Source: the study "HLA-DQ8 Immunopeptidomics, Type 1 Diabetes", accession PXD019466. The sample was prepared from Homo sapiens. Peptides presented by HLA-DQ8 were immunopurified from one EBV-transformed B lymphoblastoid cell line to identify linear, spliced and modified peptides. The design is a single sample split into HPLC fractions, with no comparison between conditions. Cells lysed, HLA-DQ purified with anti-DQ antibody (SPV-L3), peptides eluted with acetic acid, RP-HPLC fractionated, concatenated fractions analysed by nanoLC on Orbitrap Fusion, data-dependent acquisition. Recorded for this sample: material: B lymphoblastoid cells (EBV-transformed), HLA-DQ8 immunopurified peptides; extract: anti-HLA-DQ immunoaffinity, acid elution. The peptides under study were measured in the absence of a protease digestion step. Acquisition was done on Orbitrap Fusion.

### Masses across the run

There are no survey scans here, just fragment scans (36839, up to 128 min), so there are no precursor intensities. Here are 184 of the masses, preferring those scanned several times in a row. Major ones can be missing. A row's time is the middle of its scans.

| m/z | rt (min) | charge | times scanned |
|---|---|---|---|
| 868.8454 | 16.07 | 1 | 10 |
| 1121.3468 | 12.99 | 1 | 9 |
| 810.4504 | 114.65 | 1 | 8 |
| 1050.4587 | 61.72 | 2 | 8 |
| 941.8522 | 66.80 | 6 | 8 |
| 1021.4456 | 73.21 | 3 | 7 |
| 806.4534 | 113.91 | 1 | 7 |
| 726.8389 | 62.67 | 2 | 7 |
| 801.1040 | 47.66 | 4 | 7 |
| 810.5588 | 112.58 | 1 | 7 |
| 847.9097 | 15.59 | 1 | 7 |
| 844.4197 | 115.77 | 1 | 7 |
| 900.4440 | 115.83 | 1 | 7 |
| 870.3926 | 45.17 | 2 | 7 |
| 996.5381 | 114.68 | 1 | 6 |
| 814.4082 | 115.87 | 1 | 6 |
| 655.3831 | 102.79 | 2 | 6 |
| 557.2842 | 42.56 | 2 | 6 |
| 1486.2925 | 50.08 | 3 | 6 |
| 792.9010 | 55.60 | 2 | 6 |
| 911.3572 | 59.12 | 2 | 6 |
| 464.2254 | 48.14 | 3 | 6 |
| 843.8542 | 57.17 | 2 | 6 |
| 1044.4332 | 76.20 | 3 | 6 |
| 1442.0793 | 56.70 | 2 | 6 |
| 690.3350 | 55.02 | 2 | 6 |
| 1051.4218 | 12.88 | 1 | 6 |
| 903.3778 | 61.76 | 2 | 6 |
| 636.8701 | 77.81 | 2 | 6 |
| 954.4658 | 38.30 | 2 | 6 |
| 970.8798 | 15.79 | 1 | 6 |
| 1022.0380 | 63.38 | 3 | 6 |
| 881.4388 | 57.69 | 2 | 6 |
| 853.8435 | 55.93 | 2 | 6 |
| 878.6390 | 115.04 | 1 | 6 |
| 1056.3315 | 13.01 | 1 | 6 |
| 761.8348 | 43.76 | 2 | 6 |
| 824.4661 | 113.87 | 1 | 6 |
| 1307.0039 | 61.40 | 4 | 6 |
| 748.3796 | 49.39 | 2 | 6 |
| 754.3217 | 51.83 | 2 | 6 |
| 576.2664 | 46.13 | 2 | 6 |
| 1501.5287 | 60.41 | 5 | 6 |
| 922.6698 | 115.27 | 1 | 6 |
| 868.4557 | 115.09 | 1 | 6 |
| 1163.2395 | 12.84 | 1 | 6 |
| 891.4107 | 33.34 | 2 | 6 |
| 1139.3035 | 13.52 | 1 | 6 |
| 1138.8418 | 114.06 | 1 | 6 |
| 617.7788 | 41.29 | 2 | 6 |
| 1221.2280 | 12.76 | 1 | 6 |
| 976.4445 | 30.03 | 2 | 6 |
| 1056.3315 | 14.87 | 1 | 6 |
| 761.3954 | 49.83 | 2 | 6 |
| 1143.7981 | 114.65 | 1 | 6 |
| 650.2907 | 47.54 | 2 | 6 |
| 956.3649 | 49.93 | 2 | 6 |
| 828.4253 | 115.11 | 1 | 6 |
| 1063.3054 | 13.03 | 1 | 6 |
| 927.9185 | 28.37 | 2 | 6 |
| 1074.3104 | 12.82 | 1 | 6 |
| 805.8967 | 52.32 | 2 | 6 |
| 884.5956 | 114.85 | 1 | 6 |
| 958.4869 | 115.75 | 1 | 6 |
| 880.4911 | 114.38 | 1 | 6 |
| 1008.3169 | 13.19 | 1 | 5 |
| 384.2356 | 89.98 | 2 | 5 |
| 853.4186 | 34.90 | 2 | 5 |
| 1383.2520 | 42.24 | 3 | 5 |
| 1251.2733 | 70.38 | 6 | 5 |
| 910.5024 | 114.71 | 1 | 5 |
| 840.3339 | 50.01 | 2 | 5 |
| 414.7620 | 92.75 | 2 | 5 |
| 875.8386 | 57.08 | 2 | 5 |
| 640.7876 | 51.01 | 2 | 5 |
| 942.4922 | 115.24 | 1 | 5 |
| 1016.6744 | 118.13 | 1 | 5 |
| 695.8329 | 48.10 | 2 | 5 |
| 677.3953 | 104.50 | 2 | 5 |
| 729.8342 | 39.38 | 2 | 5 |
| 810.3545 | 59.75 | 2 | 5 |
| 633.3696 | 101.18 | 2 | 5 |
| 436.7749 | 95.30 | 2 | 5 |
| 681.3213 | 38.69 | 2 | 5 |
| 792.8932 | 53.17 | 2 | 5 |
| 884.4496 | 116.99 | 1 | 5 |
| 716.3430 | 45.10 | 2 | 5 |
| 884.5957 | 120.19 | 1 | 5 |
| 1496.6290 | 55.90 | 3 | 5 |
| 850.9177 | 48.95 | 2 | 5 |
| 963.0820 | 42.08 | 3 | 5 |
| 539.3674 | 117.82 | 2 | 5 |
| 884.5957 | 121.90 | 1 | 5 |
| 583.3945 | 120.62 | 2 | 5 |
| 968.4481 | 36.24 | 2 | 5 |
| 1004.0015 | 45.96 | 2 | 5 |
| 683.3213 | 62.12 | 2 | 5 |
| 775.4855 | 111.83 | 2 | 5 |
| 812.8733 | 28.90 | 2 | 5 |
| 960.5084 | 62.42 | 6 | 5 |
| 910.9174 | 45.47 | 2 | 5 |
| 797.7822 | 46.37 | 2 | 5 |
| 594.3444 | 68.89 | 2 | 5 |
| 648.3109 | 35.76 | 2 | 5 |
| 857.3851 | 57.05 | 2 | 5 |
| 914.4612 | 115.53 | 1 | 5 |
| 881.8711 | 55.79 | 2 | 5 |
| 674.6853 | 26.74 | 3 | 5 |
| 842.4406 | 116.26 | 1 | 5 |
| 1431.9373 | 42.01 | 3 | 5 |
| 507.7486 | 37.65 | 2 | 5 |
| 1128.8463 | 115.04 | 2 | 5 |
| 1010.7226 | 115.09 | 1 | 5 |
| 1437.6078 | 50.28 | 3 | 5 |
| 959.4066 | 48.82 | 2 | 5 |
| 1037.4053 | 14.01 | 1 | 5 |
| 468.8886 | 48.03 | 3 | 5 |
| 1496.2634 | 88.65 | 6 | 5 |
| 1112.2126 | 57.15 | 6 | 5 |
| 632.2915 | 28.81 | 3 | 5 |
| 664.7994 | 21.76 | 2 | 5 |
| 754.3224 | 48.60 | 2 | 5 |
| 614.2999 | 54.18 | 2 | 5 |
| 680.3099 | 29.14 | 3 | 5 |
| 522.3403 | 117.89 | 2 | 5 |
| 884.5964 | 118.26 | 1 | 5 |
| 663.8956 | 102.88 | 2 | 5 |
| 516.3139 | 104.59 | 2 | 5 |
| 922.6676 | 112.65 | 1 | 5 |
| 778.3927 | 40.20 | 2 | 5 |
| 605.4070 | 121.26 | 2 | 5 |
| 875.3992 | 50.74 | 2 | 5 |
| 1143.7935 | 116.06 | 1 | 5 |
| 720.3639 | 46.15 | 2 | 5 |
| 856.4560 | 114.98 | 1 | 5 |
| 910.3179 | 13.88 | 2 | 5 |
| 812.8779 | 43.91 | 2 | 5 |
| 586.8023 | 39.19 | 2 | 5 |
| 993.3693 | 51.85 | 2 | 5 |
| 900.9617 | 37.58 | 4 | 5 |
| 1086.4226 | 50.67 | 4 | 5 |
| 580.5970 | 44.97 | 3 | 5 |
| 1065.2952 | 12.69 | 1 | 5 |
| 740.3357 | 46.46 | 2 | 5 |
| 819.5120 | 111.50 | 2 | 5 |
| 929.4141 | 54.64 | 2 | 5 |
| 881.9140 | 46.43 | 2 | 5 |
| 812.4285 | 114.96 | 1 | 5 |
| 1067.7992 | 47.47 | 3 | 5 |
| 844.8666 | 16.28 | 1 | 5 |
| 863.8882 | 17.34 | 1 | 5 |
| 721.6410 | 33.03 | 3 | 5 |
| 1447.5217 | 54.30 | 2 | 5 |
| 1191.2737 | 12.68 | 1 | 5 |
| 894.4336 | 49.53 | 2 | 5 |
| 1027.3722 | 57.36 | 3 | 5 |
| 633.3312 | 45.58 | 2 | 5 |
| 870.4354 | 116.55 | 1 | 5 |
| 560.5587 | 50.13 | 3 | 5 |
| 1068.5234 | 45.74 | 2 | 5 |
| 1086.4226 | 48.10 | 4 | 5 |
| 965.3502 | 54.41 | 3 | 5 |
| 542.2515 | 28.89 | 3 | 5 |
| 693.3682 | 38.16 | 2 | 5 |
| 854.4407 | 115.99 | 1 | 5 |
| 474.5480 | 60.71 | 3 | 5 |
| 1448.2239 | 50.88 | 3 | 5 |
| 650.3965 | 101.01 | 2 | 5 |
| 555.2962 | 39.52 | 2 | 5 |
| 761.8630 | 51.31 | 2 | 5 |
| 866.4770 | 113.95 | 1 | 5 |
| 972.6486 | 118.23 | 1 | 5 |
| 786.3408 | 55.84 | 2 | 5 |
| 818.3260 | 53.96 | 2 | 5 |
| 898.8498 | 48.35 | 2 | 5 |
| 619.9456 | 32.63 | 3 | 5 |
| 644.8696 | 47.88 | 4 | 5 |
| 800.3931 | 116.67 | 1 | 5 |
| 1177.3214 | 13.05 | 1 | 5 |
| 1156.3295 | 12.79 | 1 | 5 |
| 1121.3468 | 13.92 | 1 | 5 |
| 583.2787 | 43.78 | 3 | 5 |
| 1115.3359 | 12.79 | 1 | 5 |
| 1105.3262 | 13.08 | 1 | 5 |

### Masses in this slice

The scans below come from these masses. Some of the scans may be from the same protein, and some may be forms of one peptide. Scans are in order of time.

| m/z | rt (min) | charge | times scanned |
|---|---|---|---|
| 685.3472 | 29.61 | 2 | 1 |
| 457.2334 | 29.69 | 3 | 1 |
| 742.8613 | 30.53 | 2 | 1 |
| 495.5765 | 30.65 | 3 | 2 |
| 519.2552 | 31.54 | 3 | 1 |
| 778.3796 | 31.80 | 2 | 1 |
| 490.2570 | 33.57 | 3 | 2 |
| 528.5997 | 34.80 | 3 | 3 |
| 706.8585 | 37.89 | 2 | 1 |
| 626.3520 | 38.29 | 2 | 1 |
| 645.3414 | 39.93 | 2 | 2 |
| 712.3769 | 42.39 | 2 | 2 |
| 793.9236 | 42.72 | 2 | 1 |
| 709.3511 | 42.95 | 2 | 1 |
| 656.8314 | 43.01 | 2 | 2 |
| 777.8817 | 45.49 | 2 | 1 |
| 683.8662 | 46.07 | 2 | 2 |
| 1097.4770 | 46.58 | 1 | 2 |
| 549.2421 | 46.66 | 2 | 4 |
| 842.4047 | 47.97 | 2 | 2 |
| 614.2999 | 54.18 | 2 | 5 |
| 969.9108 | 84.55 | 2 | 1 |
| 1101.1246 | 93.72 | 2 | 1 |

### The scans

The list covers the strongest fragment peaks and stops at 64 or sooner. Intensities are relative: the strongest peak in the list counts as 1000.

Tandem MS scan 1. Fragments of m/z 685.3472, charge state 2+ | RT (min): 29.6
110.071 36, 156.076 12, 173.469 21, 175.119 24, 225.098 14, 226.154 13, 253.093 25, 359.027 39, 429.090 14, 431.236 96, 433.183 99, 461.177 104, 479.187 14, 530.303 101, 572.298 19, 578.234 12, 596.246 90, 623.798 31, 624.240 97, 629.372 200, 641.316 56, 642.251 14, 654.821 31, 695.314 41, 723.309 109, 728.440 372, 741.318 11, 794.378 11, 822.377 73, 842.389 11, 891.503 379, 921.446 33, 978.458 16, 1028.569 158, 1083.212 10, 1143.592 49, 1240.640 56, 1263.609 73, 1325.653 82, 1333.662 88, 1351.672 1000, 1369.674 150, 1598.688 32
Best hit: EPDHYVVVGAQR
Confidence in the match: confident, 99%
Runners-up: none found
Source protein: Transferrin receptor protein 1 (TFRC, P02786)
Fragment assignments:
- 110.071: imm. H
- 175.119: y1
- 225.098: internal DH-CO
- 253.093: internal DH
- 431.236: y4
- 461.177: b4-H2O
- 479.187: b4
- 530.303: y5
- 572.298: y10 2+
- 624.240: b5-H2O
- 629.372: y6
- 642.251: b5
- 723.309: b6-H2O
- 728.440: y7
- 741.318: b6
- 822.377: b7-H2O
- 891.503: y8
- 921.446: b8-H2O
- 978.458: b9-H2O
- 1028.569: y9
- 1143.592: y10
- 1240.640: y11

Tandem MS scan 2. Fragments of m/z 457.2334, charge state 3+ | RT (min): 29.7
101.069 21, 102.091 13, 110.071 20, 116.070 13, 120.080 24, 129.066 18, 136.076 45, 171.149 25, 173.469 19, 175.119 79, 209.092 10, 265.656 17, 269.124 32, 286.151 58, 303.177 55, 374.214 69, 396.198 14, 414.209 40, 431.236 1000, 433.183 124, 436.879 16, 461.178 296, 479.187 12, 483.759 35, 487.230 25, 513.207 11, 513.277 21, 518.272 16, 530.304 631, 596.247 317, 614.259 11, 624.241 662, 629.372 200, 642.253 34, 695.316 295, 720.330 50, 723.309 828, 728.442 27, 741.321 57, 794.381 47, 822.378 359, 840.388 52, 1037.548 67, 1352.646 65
Same neutral mass as scan 1, at another charge and at about the same time. Recurring here: that scan's b4, b5, b6, y1, y4, y5, y6 and y7.
Best hit: EPDHYVVVGAQR
Confidence in the match: confident, 99%
Runners-up: none found
Source protein: Transferrin receptor protein 1 (TFRC, P02786)
Fragment assignments:
- 110.071: imm. H
- 129.066: internal GA
- 136.076: imm. Y
- 175.119: y1
- 209.092: b2-H2O
- 265.656: y5 2+
- 286.151: y2-NH3
- 303.177: y2
- 374.214: y3
- 414.209: y4-NH3
- 431.236: y4
- 461.178: b4-H2O
- 479.187: b4
- 513.207: internal PDHY
- 513.277: y5-NH3
- 530.304: y5
- 614.259: a5
- 624.241: b5-H2O
- 629.372: y6
- 642.253: b5
- 723.309: b6-H2O
- 728.442: y7
- 741.321: b6
- 822.378: b7-H2O
- 840.388: b7

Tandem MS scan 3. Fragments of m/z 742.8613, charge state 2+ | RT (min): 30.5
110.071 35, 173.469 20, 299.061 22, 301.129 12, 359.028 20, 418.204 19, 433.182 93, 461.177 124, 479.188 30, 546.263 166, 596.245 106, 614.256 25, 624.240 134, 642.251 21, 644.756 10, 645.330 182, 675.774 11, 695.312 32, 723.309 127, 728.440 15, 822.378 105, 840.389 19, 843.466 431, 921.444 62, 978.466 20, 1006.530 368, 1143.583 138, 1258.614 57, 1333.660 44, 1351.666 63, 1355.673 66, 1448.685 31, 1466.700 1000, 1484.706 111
Against scan 1, the neutral mass is about 115.03 Da heavier. Shared peaks include that scan's b4 and b5. Shifted by that mass: scan 1's y4 to 546.263 (y5 here), y5 to 645.330 (y6 here), y7 to 843.466 (y8 here), y8 to 1006.530 (y9 here), y9 to 1143.583 (y10 here).
Best hit: EPDHYVVVGAQRD
Confidence in the match: confident, 99%
Runners-up: none found
Source protein: Transferrin receptor protein 1 (TFRC, P02786)
Fragment assignments:
- 110.071: imm. H
- 301.129: internal HY
- 418.204: y3
- 461.177: b4-H2O
- 479.188: b4
- 546.263: y5
- 614.256: a5
- 624.240: b5-H2O
- 642.251: b5
- 645.330: y6
- 723.309: b6-H2O
- 822.378: b7-H2O
- 840.389: b7
- 843.466: y8
- 921.444: b8-H2O
- 978.466: b9-H2O
- 1006.530: y9
- 1143.583: y10
- 1258.614: y11
- 1333.660: b12-H2O
- 1351.666: b12
- 1355.673: y12
- 1484.706: p

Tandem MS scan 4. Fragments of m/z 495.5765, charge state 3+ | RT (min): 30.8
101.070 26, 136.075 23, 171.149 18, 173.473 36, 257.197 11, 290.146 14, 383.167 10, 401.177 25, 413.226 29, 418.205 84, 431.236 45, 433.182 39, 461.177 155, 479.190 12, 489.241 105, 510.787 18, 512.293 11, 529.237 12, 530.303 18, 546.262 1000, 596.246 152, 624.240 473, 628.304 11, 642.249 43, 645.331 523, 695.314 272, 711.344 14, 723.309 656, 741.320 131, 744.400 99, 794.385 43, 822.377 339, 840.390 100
Same neutral mass as scan 3, in a different charge state and at about the same time. The peaks in common include that scan's b4, b5, b7, y3, y5 and y6.
Best hit: EPDHYVVVGAQRD
Confidence in the match: confident, 99%
Runners-up: none found
Source protein: Transferrin receptor protein 1 (TFRC, P02786)
Fragment assignments:
- 101.070: imm. Q
- 136.075: imm. Y
- 290.146: y2
- 401.177: y3-NH3
- 413.226: internal GAQR
- 418.205: y3
- 461.177: b4-H2O
- 479.190: b4
- 489.241: y4
- 529.237: y5-NH3
- 546.262: y5
- 624.240: b5-H2O
- 628.304: y6-NH3
- 642.249: b5
- 645.331: y6
- 711.344: internal PDHYVV
- 723.309: b6-H2O
- 741.320: b6
- 744.400: y7
- 822.377: b7-H2O
- 840.390: b7

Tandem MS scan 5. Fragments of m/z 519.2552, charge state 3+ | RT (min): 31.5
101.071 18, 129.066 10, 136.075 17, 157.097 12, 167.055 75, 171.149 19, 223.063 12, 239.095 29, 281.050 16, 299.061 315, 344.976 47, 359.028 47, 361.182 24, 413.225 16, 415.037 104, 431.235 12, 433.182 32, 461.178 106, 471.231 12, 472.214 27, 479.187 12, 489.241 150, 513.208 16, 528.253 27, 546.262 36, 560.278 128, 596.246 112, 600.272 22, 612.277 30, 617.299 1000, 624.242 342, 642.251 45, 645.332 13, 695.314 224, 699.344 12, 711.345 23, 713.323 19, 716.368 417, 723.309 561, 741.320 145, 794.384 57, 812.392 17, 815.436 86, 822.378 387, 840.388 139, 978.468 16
Compared with scan 3, the neutral mass is about 71.04 Da heavier. Recurring here: scan 3's b4, b5 and b7. Shifted by that mass: scan 3's y3 to 489.241 (y4 here), y5 to 617.299 (y6 here), y6 to 716.368 (y7 here).
Best hit: EPDHYVVVGAQRDA
Confidence in the match: confident, 99%
Runners-up: none found
Source protein: Transferrin receptor protein 1 (TFRC, P02786)
Fragment assignments:
- 101.071: imm. Q
- 129.066: internal GA
- 136.075: imm. Y
- 157.097: internal VG
- 361.182: y3
- 413.225: internal GAQR
- 461.178: b4-H2O
- 471.231: y4-H2O
- 472.214: y4-NH3
- 479.187: b4
- 489.241: y4
- 513.208: internal PDHY
- 560.278: y5
- 600.272: y6-NH3
- 612.277: internal PDHYV
- 617.299: y6
- 624.242: b5-H2O
- 642.251: b5
- 699.344: y7-NH3
- 711.345: internal PDHYVV
- 713.323: a6
- 716.368: y7
- 723.309: b6-H2O
- 741.320: b6
- 812.392: a7
- 815.436: y8
- 822.378: b7-H2O
- 840.388: b7
- 978.468: b9-H2O

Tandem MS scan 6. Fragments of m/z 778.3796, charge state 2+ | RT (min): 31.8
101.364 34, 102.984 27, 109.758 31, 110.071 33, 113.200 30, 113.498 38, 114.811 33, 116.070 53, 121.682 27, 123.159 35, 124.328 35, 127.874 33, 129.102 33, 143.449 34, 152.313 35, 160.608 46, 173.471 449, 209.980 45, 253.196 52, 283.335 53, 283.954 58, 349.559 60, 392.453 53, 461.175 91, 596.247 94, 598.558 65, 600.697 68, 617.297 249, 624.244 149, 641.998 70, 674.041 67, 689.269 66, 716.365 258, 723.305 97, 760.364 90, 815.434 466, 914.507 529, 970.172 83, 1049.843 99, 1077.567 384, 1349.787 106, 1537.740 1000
Same neutral mass as scan 5, at another charge and at about the same time. Shared peaks include scan 5's y6, y7 and y8.
Best hit: EPDHYVVVGAQRDA
Confidence in the match: probable, 90%
Runners-up: none found
Source protein: Transferrin receptor protein 1 (TFRC, P02786)
Fragment assignments:
- 110.071: imm. H
- 461.175: b4-H2O
- 617.297: y6
- 624.244: b5-H2O
- 716.365: y7
- 723.305: b6-H2O
- 815.434: y8
- 914.507: y9
- 1077.567: y10

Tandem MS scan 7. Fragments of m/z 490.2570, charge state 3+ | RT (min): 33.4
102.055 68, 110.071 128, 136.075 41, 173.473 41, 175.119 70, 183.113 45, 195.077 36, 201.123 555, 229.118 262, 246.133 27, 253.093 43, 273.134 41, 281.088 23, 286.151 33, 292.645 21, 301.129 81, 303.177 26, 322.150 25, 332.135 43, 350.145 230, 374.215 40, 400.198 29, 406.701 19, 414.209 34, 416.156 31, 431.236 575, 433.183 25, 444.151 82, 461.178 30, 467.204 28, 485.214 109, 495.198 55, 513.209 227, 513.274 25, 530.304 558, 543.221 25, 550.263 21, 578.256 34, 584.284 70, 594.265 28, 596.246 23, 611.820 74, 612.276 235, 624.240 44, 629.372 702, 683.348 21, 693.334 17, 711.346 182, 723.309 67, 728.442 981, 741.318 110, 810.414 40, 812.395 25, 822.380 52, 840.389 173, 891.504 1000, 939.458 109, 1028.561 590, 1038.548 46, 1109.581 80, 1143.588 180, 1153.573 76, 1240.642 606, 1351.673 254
Against scan 1, the neutral mass is about 99.07 Da heavier. Recurring here: that scan's y4, y5, y6, y7, y8, y9, y10 and y11. Moved by the same mass: scan 1's b4 to 578.256 (b5 here), b5 to 741.318 (b6 here), b6 to 840.389 (b7 here).
Best hit: VEPDHYVVVGAQR
Confidence in the match: confident, 99%
Runners-up: none found
Source protein: Transferrin receptor protein 1 (TFRC, P02786)
Fragment assignments:
- 102.055: imm. E
- 110.071: imm. H
- 136.075: imm. Y
- 175.119: y1
- 201.123: a2
- 229.118: b2
- 253.093: internal DH
- 273.134: internal HY-CO
- 286.151: y2-NH3
- 301.129: internal HY
- 303.177: y2
- 350.145: internal PDH
- 374.215: y3
- 400.198: internal HYV
- 414.209: y4-NH3
- 416.156: internal DHY
- 431.236: y4
- 513.209: internal PDHY
- 513.274: y5-NH3
- 530.304: y5
- 550.263: a5
- 578.256: b5
- 611.820: y11-H2O 2+
- 612.276: internal PDHYV
- 629.372: y6
- 711.346: internal PDHYVV
- 723.309: b6-H2O
- 728.442: y7
- 741.318: b6
- 812.395: a7
- 822.380: b7-H2O
- 840.389: b7
- 891.504: y8
- 939.458: b8
- 1028.561: y9
- 1143.588: y10
- 1240.642: y11
- 1351.673: y12-H2O

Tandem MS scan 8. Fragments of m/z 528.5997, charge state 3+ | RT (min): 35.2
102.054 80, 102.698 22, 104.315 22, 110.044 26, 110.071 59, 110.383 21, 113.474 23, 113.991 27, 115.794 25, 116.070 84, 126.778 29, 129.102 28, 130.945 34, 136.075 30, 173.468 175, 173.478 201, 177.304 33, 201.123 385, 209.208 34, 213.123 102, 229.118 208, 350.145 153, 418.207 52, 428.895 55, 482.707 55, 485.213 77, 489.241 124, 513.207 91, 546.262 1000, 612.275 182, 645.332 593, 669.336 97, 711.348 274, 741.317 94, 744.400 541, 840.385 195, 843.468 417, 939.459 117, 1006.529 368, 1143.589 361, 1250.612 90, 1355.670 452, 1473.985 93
Against scan 3, this peptide measures about 99.07 Da heavier. Recurring here: scan 3's y3, y5, y6, y8, y9, y10 and y12. Moved by the same mass: that scan's b5 to 741.317 (b6 here), b7 to 939.459 (b8 here).
Best hit: VEPDHYVVVGAQRD
Confidence in the match: confident, 99%
Runners-up: none found
Source protein: Transferrin receptor protein 1 (TFRC, P02786)
Fragment assignments:
- 102.054: imm. E
- 110.071: imm. H
- 136.075: imm. Y
- 201.123: a2
- 229.118: b2
- 350.145: internal PDH
- 418.207: y3
- 489.241: y4
- 513.207: internal PDHY
- 546.262: y5
- 612.275: internal PDHYV
- 645.332: y6
- 669.336: y12-H2O 2+
- 711.348: internal PDHYVV
- 741.317: b6
- 744.400: y7
- 840.385: b7
- 843.468: y8
- 939.459: b8
- 1006.529: y9
- 1143.589: y10
- 1355.670: y12

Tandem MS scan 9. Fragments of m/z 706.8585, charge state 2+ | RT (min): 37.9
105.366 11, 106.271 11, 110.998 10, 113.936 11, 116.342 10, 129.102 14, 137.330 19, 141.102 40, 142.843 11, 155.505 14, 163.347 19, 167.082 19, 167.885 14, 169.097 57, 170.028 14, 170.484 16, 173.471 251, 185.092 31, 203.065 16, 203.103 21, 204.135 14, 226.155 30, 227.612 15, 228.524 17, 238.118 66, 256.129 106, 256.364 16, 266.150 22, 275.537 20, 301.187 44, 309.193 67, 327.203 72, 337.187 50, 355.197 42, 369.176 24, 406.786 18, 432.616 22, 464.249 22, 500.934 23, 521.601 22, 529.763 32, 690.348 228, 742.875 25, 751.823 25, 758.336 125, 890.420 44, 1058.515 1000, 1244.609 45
Best hit: APSVPAAEPEYPKG
Confidence in the match: confident, 99%
Runners-up: none found
Source protein: Adenylate kinase 2, mitochondrial (AK2, P54819)
Fragment assignments:
- 141.102: a2
- 167.082: internal PS-H2O
- 169.097: b2
- 185.092: internal PS
- 204.135: y2
- 226.155: internal PK
- 238.118: b3-H2O
- 256.129: b3
- 301.187: y3
- 327.203: a4
- 337.187: b4-H2O
- 355.197: b4
- 369.176: internal PAAE
- 464.249: y4
- 529.763: y10 2+
- 690.348: y6
- 890.420: y8
- 1058.515: y10
- 1244.609: y12

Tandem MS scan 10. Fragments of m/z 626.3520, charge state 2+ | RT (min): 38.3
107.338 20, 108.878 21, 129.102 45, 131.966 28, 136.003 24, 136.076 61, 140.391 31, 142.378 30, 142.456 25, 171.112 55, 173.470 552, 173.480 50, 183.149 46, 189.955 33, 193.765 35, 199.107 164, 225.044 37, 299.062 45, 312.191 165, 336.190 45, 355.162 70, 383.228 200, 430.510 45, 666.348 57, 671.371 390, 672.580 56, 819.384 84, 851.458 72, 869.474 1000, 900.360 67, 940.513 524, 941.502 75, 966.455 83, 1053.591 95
Best hit: TPIAPTPEQIGK
Confidence in the match: probable, 90%
Runners-up: none found
Source protein: Target of Myb1 membrane trafficking protein (TOM1, O60784)
Fragment assignments:
- 129.102: y1-H2O
- 171.112: a2
- 199.107: b2
- 312.191: b3
- 336.190: y6 2+
- 355.162: internal PEQ
- 383.228: b4
- 666.348: internal PTPEQI
- 671.371: y6
- 851.458: y8-H2O
- 869.474: y8
- 940.513: y9
- 1053.591: y10

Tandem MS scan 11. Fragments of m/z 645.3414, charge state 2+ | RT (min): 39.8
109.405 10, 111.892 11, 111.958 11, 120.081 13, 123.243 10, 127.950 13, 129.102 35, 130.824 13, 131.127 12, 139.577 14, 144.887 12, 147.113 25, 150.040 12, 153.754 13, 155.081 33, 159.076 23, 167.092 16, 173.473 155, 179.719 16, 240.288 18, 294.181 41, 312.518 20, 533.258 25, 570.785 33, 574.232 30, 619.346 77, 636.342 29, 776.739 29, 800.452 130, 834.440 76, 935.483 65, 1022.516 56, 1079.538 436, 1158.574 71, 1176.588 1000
Best hit: IPGSTTNPEVFK
Confidence in the match: confident, 99%
Runners-up: none found
Source protein: CUB domain-containing protein 1 (CDCP1, Q9H5V8)
Fragment assignments:
- 120.081: imm. F
- 129.102: y1-H2O
- 147.113: y1
- 155.081: internal PG
- 294.181: y2
- 619.346: y5
- 834.440: y7
- 935.483: y8
- 1022.516: y9
- 1079.538: y10
- 1158.574: y11-H2O
- 1176.588: y11

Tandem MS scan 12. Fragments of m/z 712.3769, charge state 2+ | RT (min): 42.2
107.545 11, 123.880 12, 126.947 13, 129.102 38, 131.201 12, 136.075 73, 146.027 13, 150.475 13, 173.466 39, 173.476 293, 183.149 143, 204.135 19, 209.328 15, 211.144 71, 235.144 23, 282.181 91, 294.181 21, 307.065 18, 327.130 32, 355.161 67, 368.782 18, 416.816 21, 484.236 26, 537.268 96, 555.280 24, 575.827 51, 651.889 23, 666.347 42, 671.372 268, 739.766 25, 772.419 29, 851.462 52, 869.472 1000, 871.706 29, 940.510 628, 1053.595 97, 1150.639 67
Against scan 10, the neutral mass is about 172.05 Da heavier. The peaks in common include that scan's y6, y8, y9 and y10. Shifted by that mass: that scan's b3 to 484.236 (b5 here), b4 to 555.280 (b6 here).
Best hit: GDTPIAPTPEQIGK
Confidence in the match: confident, 99%
Runners-up: none found
Source protein: Target of Myb1 membrane trafficking protein (TOM1, O60784)
Fragment assignments:
- 129.102: y1-H2O
- 183.149: internal PI-CO
- 204.135: y2
- 211.144: internal PI
- 282.181: internal PIA
- 355.161: internal PEQ
- 484.236: b5
- 537.268: b6-H2O
- 555.280: b6
- 575.827: y11 2+
- 666.347: internal PTPEQI
- 671.372: y6
- 772.419: y7
- 851.462: y8-H2O
- 869.472: y8
- 940.510: y9
- 1053.595: y10
- 1150.639: y11

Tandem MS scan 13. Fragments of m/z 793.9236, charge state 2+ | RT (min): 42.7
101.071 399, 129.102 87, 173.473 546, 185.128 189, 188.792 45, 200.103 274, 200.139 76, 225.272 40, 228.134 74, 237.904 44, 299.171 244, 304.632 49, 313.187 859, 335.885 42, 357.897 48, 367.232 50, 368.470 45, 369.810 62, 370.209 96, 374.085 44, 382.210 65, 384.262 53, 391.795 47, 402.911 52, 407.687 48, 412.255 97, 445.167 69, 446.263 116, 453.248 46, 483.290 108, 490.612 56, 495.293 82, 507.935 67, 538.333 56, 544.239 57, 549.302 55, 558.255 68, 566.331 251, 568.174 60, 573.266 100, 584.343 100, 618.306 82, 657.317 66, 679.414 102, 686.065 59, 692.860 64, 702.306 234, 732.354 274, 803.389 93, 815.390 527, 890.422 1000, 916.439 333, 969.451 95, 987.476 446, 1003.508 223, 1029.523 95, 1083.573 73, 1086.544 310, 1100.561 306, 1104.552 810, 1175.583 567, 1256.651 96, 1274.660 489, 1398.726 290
Best hit: IAQVATISANGDKEIG
Confidence in the match: confident, 99%
Runners-up: none found
Source protein: 60 kDa heat shock protein, mitochondrial (HSPD1, P10809)
Fragment assignments:
- 101.071: imm. Q
- 185.128: b2
- 200.103: internal AQ
- 200.139: internal QV-CO
- 228.134: internal QV
- 299.171: internal AQV
- 313.187: b3
- 370.209: internal AQVA
- 384.262: a4
- 412.255: b4
- 446.263: y4
- 483.290: b5
- 566.331: b6-H2O
- 584.343: b6
- 618.306: y6
- 679.414: b7-H2O
- 692.860: y14-H2O 2+
- 732.354: y7
- 803.389: y8
- 890.422: y9
- 1003.508: y10
- 1086.544: y11-H2O
- 1104.552: y11
- 1175.583: y12
- 1256.651: y13-H2O
- 1274.660: y13
- 1398.726: b14

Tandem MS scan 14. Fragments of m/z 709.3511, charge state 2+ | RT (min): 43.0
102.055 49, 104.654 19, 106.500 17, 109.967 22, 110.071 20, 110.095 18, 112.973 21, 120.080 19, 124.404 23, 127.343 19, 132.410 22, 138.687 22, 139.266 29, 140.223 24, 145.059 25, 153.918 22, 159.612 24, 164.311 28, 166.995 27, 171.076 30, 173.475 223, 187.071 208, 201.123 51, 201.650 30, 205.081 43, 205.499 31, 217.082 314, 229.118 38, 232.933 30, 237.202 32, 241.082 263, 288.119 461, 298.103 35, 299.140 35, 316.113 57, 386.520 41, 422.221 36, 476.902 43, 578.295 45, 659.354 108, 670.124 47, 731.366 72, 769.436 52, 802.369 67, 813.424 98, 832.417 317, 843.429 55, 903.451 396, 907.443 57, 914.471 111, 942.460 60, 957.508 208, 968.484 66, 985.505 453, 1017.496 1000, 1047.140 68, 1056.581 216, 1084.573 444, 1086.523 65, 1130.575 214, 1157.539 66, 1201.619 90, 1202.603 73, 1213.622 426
Best hit: TDALNATRAAVEEG
Confidence in the match: confident, 99%
Runners-up: none found
Source protein: 60 kDa heat shock protein, mitochondrial (HSPD1, P10809)
Fragment assignments:
- 102.055: imm. E
- 187.071: y2-H2O
- 201.123: internal VE-CO
- 205.081: y2
- 217.082: b2
- 229.118: internal VE
- 288.119: b3
- 316.113: y3-H2O
- 422.221: b8 2+
- 731.366: y7
- 832.417: y8
- 843.429: b8
- 903.451: y9
- 914.471: b9
- 957.508: a10
- 968.484: b10-NH3
- 985.505: b10
- 1017.496: y10
- 1056.581: a11
- 1084.573: b11
- 1130.575: y11
- 1201.619: y12
- 1213.622: b12

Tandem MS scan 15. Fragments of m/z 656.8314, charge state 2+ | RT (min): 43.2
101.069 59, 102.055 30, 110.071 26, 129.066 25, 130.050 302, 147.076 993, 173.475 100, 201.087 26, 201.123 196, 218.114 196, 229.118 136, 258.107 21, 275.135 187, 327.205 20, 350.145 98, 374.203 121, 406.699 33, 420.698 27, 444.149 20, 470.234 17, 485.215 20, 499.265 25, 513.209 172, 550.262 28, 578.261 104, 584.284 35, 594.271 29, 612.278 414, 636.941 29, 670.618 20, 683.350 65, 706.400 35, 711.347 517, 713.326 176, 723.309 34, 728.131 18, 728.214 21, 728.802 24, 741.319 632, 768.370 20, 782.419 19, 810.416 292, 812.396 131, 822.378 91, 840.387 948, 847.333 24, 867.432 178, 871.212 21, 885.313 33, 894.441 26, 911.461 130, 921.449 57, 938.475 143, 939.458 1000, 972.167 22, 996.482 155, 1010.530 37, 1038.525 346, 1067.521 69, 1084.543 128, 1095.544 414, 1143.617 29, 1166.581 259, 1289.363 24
Compared with scan 7, this peptide measures about 156.10 Da lighter. Shared peaks include scan 7's b2, b5, b6, b7 and b8. Moved by the same mass: that scan's y2 to 147.076 (y1 here), y3 to 218.114 (y2 here), y4 to 275.135 (y3 here), y5 to 374.203 (y4 here), y11 to 1084.543 (y10 here).
Best hit: VEPDHYVVVGAQ
Confidence in the match: confident, 99%
Runners-up: none found
Source protein: Transferrin receptor protein 1 (TFRC, P02786)
Fragment assignments:
- 101.069: imm. Q
- 102.055: imm. E
- 110.071: imm. H
- 129.066: y1-H2O
- 130.050: y1-NH3
- 147.076: y1
- 201.087: y2-NH3
- 201.123: a2
- 218.114: y2
- 229.118: b2
- 258.107: y3-NH3
- 275.135: y3
- 327.205: internal VVGA
- 350.145: internal PDH
- 374.203: y4
- 420.698: b7 2+
- 470.234: b8 2+
- 499.265: internal HYVV
- 513.209: internal PDHY
- 550.262: a5
- 578.261: b5
- 612.278: internal PDHYV
- 711.347: internal PDHYVV
- 713.326: a6
- 723.309: b6-H2O
- 741.319: b6
- 812.396: a7
- 822.378: b7-H2O
- 840.387: b7
- 911.461: a8
- 921.449: b8-H2O
- 939.458: b8
- 1010.530: a9
- 1038.525: b9
- 1067.521: y10-NH3
- 1084.543: y10
- 1095.544: b10
- 1166.581: b11

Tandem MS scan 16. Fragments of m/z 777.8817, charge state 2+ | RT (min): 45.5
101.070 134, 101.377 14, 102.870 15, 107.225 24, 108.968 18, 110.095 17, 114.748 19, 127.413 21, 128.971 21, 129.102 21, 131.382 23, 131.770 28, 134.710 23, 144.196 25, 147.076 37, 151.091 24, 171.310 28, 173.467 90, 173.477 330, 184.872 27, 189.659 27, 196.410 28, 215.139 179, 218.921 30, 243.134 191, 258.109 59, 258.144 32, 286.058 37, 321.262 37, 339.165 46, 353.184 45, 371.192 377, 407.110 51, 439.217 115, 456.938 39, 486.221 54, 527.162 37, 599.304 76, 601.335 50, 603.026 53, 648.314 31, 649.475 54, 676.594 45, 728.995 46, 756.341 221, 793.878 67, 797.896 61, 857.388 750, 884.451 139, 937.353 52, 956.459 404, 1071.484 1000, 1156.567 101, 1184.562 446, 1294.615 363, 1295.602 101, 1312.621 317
Best hit: IEQLDVTTSEYEK
Confidence in the match: confident, 99%
Runners-up: none found
Source protein: 60 kDa heat shock protein, mitochondrial (HSPD1, P10809)
Fragment assignments:
- 101.070: imm. Q
- 129.102: y1-H2O
- 215.139: a2
- 243.134: b2
- 258.109: internal EQ
- 258.144: y2-H2O
- 353.184: b3-H2O
- 371.192: b3
- 439.217: y3
- 486.221: internal EQLD
- 599.304: b5
- 756.341: y6
- 857.388: y7
- 956.459: y8
- 1071.484: y9
- 1184.562: y10
- 1294.615: y11-H2O
- 1295.602: y11-NH3
- 1312.621: y11

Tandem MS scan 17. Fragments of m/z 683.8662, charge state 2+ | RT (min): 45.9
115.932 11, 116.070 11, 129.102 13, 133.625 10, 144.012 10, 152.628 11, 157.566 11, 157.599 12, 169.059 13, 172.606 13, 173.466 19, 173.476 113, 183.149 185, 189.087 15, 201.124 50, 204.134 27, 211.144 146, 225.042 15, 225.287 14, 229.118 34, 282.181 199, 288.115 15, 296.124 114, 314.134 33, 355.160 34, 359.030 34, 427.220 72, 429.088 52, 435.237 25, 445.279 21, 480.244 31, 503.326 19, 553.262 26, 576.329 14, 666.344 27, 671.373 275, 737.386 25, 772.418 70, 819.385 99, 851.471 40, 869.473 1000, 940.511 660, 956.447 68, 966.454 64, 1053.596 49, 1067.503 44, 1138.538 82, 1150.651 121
Compared with scan 12, the neutral mass is about 57.02 Da lighter. The peaks in common include that scan's y2, y6, y7, y8, y9, y10 and y11. Shifted by that mass: scan 12's b5 to 427.220 (b4 here).
Best hit: DTPIAPTPEQIGK
Confidence in the match: confident, 99%
Runners-up: none found
Source protein: Target of Myb1 membrane trafficking protein (TOM1, O60784)
Fragment assignments:
- 129.102: y1-H2O
- 183.149: internal PI-CO
- 189.087: a2
- 204.134: y2
- 211.144: internal PI
- 282.181: internal PIA
- 296.124: b3-H2O
- 314.134: b3
- 355.160: internal PEQ
- 427.220: b4
- 435.237: y8 2+
- 445.279: y4
- 480.244: b5-H2O
- 553.262: internal PTPEQ
- 666.344: internal PTPEQI
- 671.373: y6
- 772.418: y7
- 851.471: y8-H2O
- 869.473: y8
- 940.511: y9
- 1053.596: y10
- 1150.651: y11

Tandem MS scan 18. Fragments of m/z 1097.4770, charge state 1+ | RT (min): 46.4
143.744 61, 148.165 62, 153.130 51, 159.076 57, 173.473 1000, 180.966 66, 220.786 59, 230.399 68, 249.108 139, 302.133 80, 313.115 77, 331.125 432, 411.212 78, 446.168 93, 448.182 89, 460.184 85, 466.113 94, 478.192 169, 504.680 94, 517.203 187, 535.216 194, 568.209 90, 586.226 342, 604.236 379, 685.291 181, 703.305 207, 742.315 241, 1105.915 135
Best hit: SAGDFGSVGATE
Confidence in the match: probable, 90%
Runners-up: none found
Source protein: Transferrin receptor protein 1 (TFRC, P02786)
Fragment assignments:
- 159.076: b2
- 249.108: y2
- 302.133: y3-H2O
- 331.125: b4
- 478.192: b5
- 517.203: b6-H2O
- 535.216: b6
- 604.236: b7-H2O
- 703.305: b8-H2O

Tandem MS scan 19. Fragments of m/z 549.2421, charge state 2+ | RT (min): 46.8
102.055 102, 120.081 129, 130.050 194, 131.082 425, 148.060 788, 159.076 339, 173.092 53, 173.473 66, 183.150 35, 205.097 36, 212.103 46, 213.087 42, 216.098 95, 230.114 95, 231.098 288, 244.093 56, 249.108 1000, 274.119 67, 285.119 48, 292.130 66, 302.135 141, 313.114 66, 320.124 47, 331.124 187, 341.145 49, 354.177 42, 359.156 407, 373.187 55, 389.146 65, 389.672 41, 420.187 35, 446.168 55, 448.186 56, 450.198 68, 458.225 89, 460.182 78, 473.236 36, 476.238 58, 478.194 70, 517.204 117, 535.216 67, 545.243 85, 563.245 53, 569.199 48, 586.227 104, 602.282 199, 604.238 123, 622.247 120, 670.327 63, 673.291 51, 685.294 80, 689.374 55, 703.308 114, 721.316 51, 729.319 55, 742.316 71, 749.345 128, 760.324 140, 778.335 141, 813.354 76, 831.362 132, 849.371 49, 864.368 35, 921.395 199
The same neutral mass as scan 18, at another charge and at about the same time. Recurring here: scan 18's b2, b4, b5, b6 and y2.
Best hit: SAGDFGSVGATE
Confidence in the match: confident, 99%
Runners-up: none found
Source protein: Transferrin receptor protein 1 (TFRC, P02786)
Fragment assignments:
- 102.055: imm. E
- 120.081: imm. F
- 130.050: y1-H2O
- 131.082: a2
- 148.060: y1
- 159.076: b2
- 173.092: internal AT
- 205.097: internal FG
- 212.103: internal GAT-H2O
- 216.098: b3
- 230.114: internal GAT
- 231.098: y2-H2O
- 244.093: internal AGD
- 249.108: y2
- 274.119: internal FGS-H2O
- 292.130: internal FGS
- 302.135: y3-H2O
- 313.114: b4-H2O
- 320.124: internal GDF
- 331.124: b4
- 359.156: y4-H2O
- 450.198: a5
- 458.225: y5-H2O
- 460.182: b5-H2O
- 476.238: y5
- 478.194: b5
- 517.204: b6-H2O
- 535.216: b6
- 602.282: y7-H2O
- 604.238: b7-H2O
- 622.247: b7
- 703.308: b8-H2O
- 721.316: b8
- 749.345: y8-H2O
- 760.324: b9-H2O
- 778.335: b9
- 831.362: b10-H2O
- 849.371: b10
- 864.368: y9-H2O
- 921.395: y10-H2O

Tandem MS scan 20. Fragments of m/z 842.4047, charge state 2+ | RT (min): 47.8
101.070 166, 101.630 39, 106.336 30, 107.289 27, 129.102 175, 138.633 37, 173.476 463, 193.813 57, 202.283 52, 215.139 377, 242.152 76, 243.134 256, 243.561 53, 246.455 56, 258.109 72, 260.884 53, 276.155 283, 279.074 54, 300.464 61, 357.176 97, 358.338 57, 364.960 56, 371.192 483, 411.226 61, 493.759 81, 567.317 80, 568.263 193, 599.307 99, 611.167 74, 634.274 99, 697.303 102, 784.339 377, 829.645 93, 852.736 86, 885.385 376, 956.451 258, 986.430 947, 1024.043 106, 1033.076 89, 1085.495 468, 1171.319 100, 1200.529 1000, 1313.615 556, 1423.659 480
Against scan 16, this peptide measures about 129.05 Da heavier. Recurring here: that scan's b2, b3 and b5. Moved by the same mass: that scan's y3 to 568.263 (y4 here), y6 to 885.385 (y7 here), y7 to 986.430 (y8 here), y8 to 1085.495 (y9 here), y9 to 1200.529 (y10 here).
Best hit: IEQLDVTTSEYEKE
Confidence in the match: confident, 99%
Runners-up: none found
Source protein: 60 kDa heat shock protein, mitochondrial (HSPD1, P10809)
Fragment assignments:
- 101.070: imm. Q
- 215.139: a2
- 242.152: internal QL
- 243.134: b2
- 258.109: internal EQ
- 276.155: y2
- 357.176: internal QLD
- 371.192: b3
- 568.263: y4
- 599.307: b5
- 697.303: y5
- 784.339: y6
- 885.385: y7
- 986.430: y8
- 1085.495: y9
- 1200.529: y10
- 1313.615: y11
- 1423.659: y12-H2O

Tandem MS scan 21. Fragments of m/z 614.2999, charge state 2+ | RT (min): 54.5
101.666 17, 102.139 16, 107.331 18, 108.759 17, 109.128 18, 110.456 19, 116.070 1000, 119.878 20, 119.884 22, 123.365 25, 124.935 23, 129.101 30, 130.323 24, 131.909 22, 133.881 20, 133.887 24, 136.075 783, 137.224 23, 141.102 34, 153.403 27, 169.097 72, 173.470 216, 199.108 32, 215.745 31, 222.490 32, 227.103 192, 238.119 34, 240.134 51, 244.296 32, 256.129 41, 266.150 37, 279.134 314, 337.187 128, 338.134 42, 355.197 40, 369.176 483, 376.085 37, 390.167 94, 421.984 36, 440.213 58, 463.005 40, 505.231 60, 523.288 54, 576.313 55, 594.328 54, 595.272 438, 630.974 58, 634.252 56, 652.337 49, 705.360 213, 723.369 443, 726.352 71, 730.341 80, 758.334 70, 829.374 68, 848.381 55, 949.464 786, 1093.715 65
Against scan 9, the neutral mass is about 185.12 Da lighter. The peaks in common include that scan's b2, b3 and b4. Shifted by that mass: scan 9's y3 to 116.070 (y1 here), y4 to 279.134 (y2 here), y6 to 505.231 (y4 here).
Best hit: APSVPAAEPEYP
Confidence in the match: confident, 99%
Runners-up: none found
Source protein: Adenylate kinase 2, mitochondrial (AK2, P54819)
Fragment assignments:
- 116.070: y1
- 136.075: imm. Y
- 141.102: a2
- 169.097: b2
- 199.108: internal EP-CO
- 227.103: internal EP
- 238.119: b3-H2O
- 240.134: internal PAA
- 256.129: b3
- 279.134: y2
- 337.187: b4-H2O
- 355.197: b4
- 369.176: internal PAAE
- 390.167: y3-H2O
- 505.231: y4
- 523.288: b6
- 576.313: b7-H2O
- 594.328: b7
- 595.272: internal PAAEPE
- 705.360: b8-H2O
- 723.369: b8
- 758.334: y7-H2O
- 949.464: b10

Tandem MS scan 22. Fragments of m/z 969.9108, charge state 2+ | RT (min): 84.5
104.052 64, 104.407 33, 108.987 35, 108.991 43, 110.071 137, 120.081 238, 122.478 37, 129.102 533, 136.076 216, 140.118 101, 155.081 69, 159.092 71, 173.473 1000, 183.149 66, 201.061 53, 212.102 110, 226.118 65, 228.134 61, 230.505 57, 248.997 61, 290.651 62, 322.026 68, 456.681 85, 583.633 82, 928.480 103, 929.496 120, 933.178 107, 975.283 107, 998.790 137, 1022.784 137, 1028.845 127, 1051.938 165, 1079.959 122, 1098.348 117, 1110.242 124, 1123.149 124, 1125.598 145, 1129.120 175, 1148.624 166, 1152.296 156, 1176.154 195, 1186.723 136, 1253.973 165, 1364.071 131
Best hit: none found

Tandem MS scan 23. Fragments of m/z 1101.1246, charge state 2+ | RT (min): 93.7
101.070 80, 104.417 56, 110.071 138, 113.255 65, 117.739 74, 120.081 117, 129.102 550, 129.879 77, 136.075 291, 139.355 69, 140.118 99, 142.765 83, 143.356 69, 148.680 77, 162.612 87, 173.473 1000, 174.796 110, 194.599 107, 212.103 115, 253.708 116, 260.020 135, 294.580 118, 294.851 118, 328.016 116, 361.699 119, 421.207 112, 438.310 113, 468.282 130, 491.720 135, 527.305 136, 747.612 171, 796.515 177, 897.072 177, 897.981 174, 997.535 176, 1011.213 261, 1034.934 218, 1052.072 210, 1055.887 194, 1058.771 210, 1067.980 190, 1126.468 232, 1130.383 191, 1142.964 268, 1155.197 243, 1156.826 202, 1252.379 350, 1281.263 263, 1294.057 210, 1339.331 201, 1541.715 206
Best hit: unidentified

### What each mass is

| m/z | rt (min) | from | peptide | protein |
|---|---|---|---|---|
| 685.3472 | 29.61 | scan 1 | EPDHYVVVGAQR | TFRC |
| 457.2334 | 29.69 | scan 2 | EPDHYVVVGAQR | TFRC |
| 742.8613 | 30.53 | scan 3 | EPDHYVVVGAQRD | TFRC |
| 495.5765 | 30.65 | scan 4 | EPDHYVVVGAQRD | TFRC |
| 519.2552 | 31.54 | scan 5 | EPDHYVVVGAQRDA | TFRC |
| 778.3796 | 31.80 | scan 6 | EPDHYVVVGAQRDA | TFRC |
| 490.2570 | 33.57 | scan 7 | VEPDHYVVVGAQR | TFRC |
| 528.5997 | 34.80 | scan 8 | VEPDHYVVVGAQRD | TFRC |
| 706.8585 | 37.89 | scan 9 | APSVPAAEPEYPKG | AK2 |
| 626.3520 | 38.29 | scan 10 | TPIAPTPEQIGK | TOM1 |
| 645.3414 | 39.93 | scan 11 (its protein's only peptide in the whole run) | IPGSTTNPEVFK | CDCP1 (rests on one peptide) |
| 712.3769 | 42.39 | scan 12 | GDTPIAPTPEQIGK | TOM1 |
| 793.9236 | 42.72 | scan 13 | IAQVATISANGDKEIG | HSPD1 |
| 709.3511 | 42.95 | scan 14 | TDALNATRAAVEEG | HSPD1 |
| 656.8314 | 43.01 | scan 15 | VEPDHYVVVGAQ | TFRC |
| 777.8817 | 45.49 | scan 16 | IEQLDVTTSEYEK | HSPD1 |
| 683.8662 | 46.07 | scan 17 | DTPIAPTPEQIGK | TOM1 |
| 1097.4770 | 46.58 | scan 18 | SAGDFGSVGATE | TFRC |
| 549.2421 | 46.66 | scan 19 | SAGDFGSVGATE | TFRC |
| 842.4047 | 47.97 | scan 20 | IEQLDVTTSEYEKE | HSPD1 |
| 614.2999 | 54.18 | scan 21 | APSVPAAEPEYP | AK2 |
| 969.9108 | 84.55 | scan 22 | unlabelled | - |
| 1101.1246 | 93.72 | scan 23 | unlabelled | - |

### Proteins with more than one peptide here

- Scans 1, 2, 3, 4, 5, 6, 7, 8, 15, 18 and 19: 7 peptides of Transferrin receptor protein 1 (TFRC, P02786). These scans cover residues 397-411 and 454-465 of its 760 residues.
- Scans 9 and 21: 2 peptides of Adenylate kinase 2, mitochondrial (AK2, P54819). These scans cover residues 2-15 of its 239 residues.
- Scans 10, 12 and 17: 3 peptides of Target of Myb1 membrane trafficking protein (TOM1, O60784). These scans cover residues 206-219 of its 492 residues.
- Scans 13, 14, 16 and 20: 4 peptides of 60 kDa heat shock protein, mitochondrial (HSPD1, P10809). These scans cover residues 168-183, 375-388 and 422-435 of its 573 residues.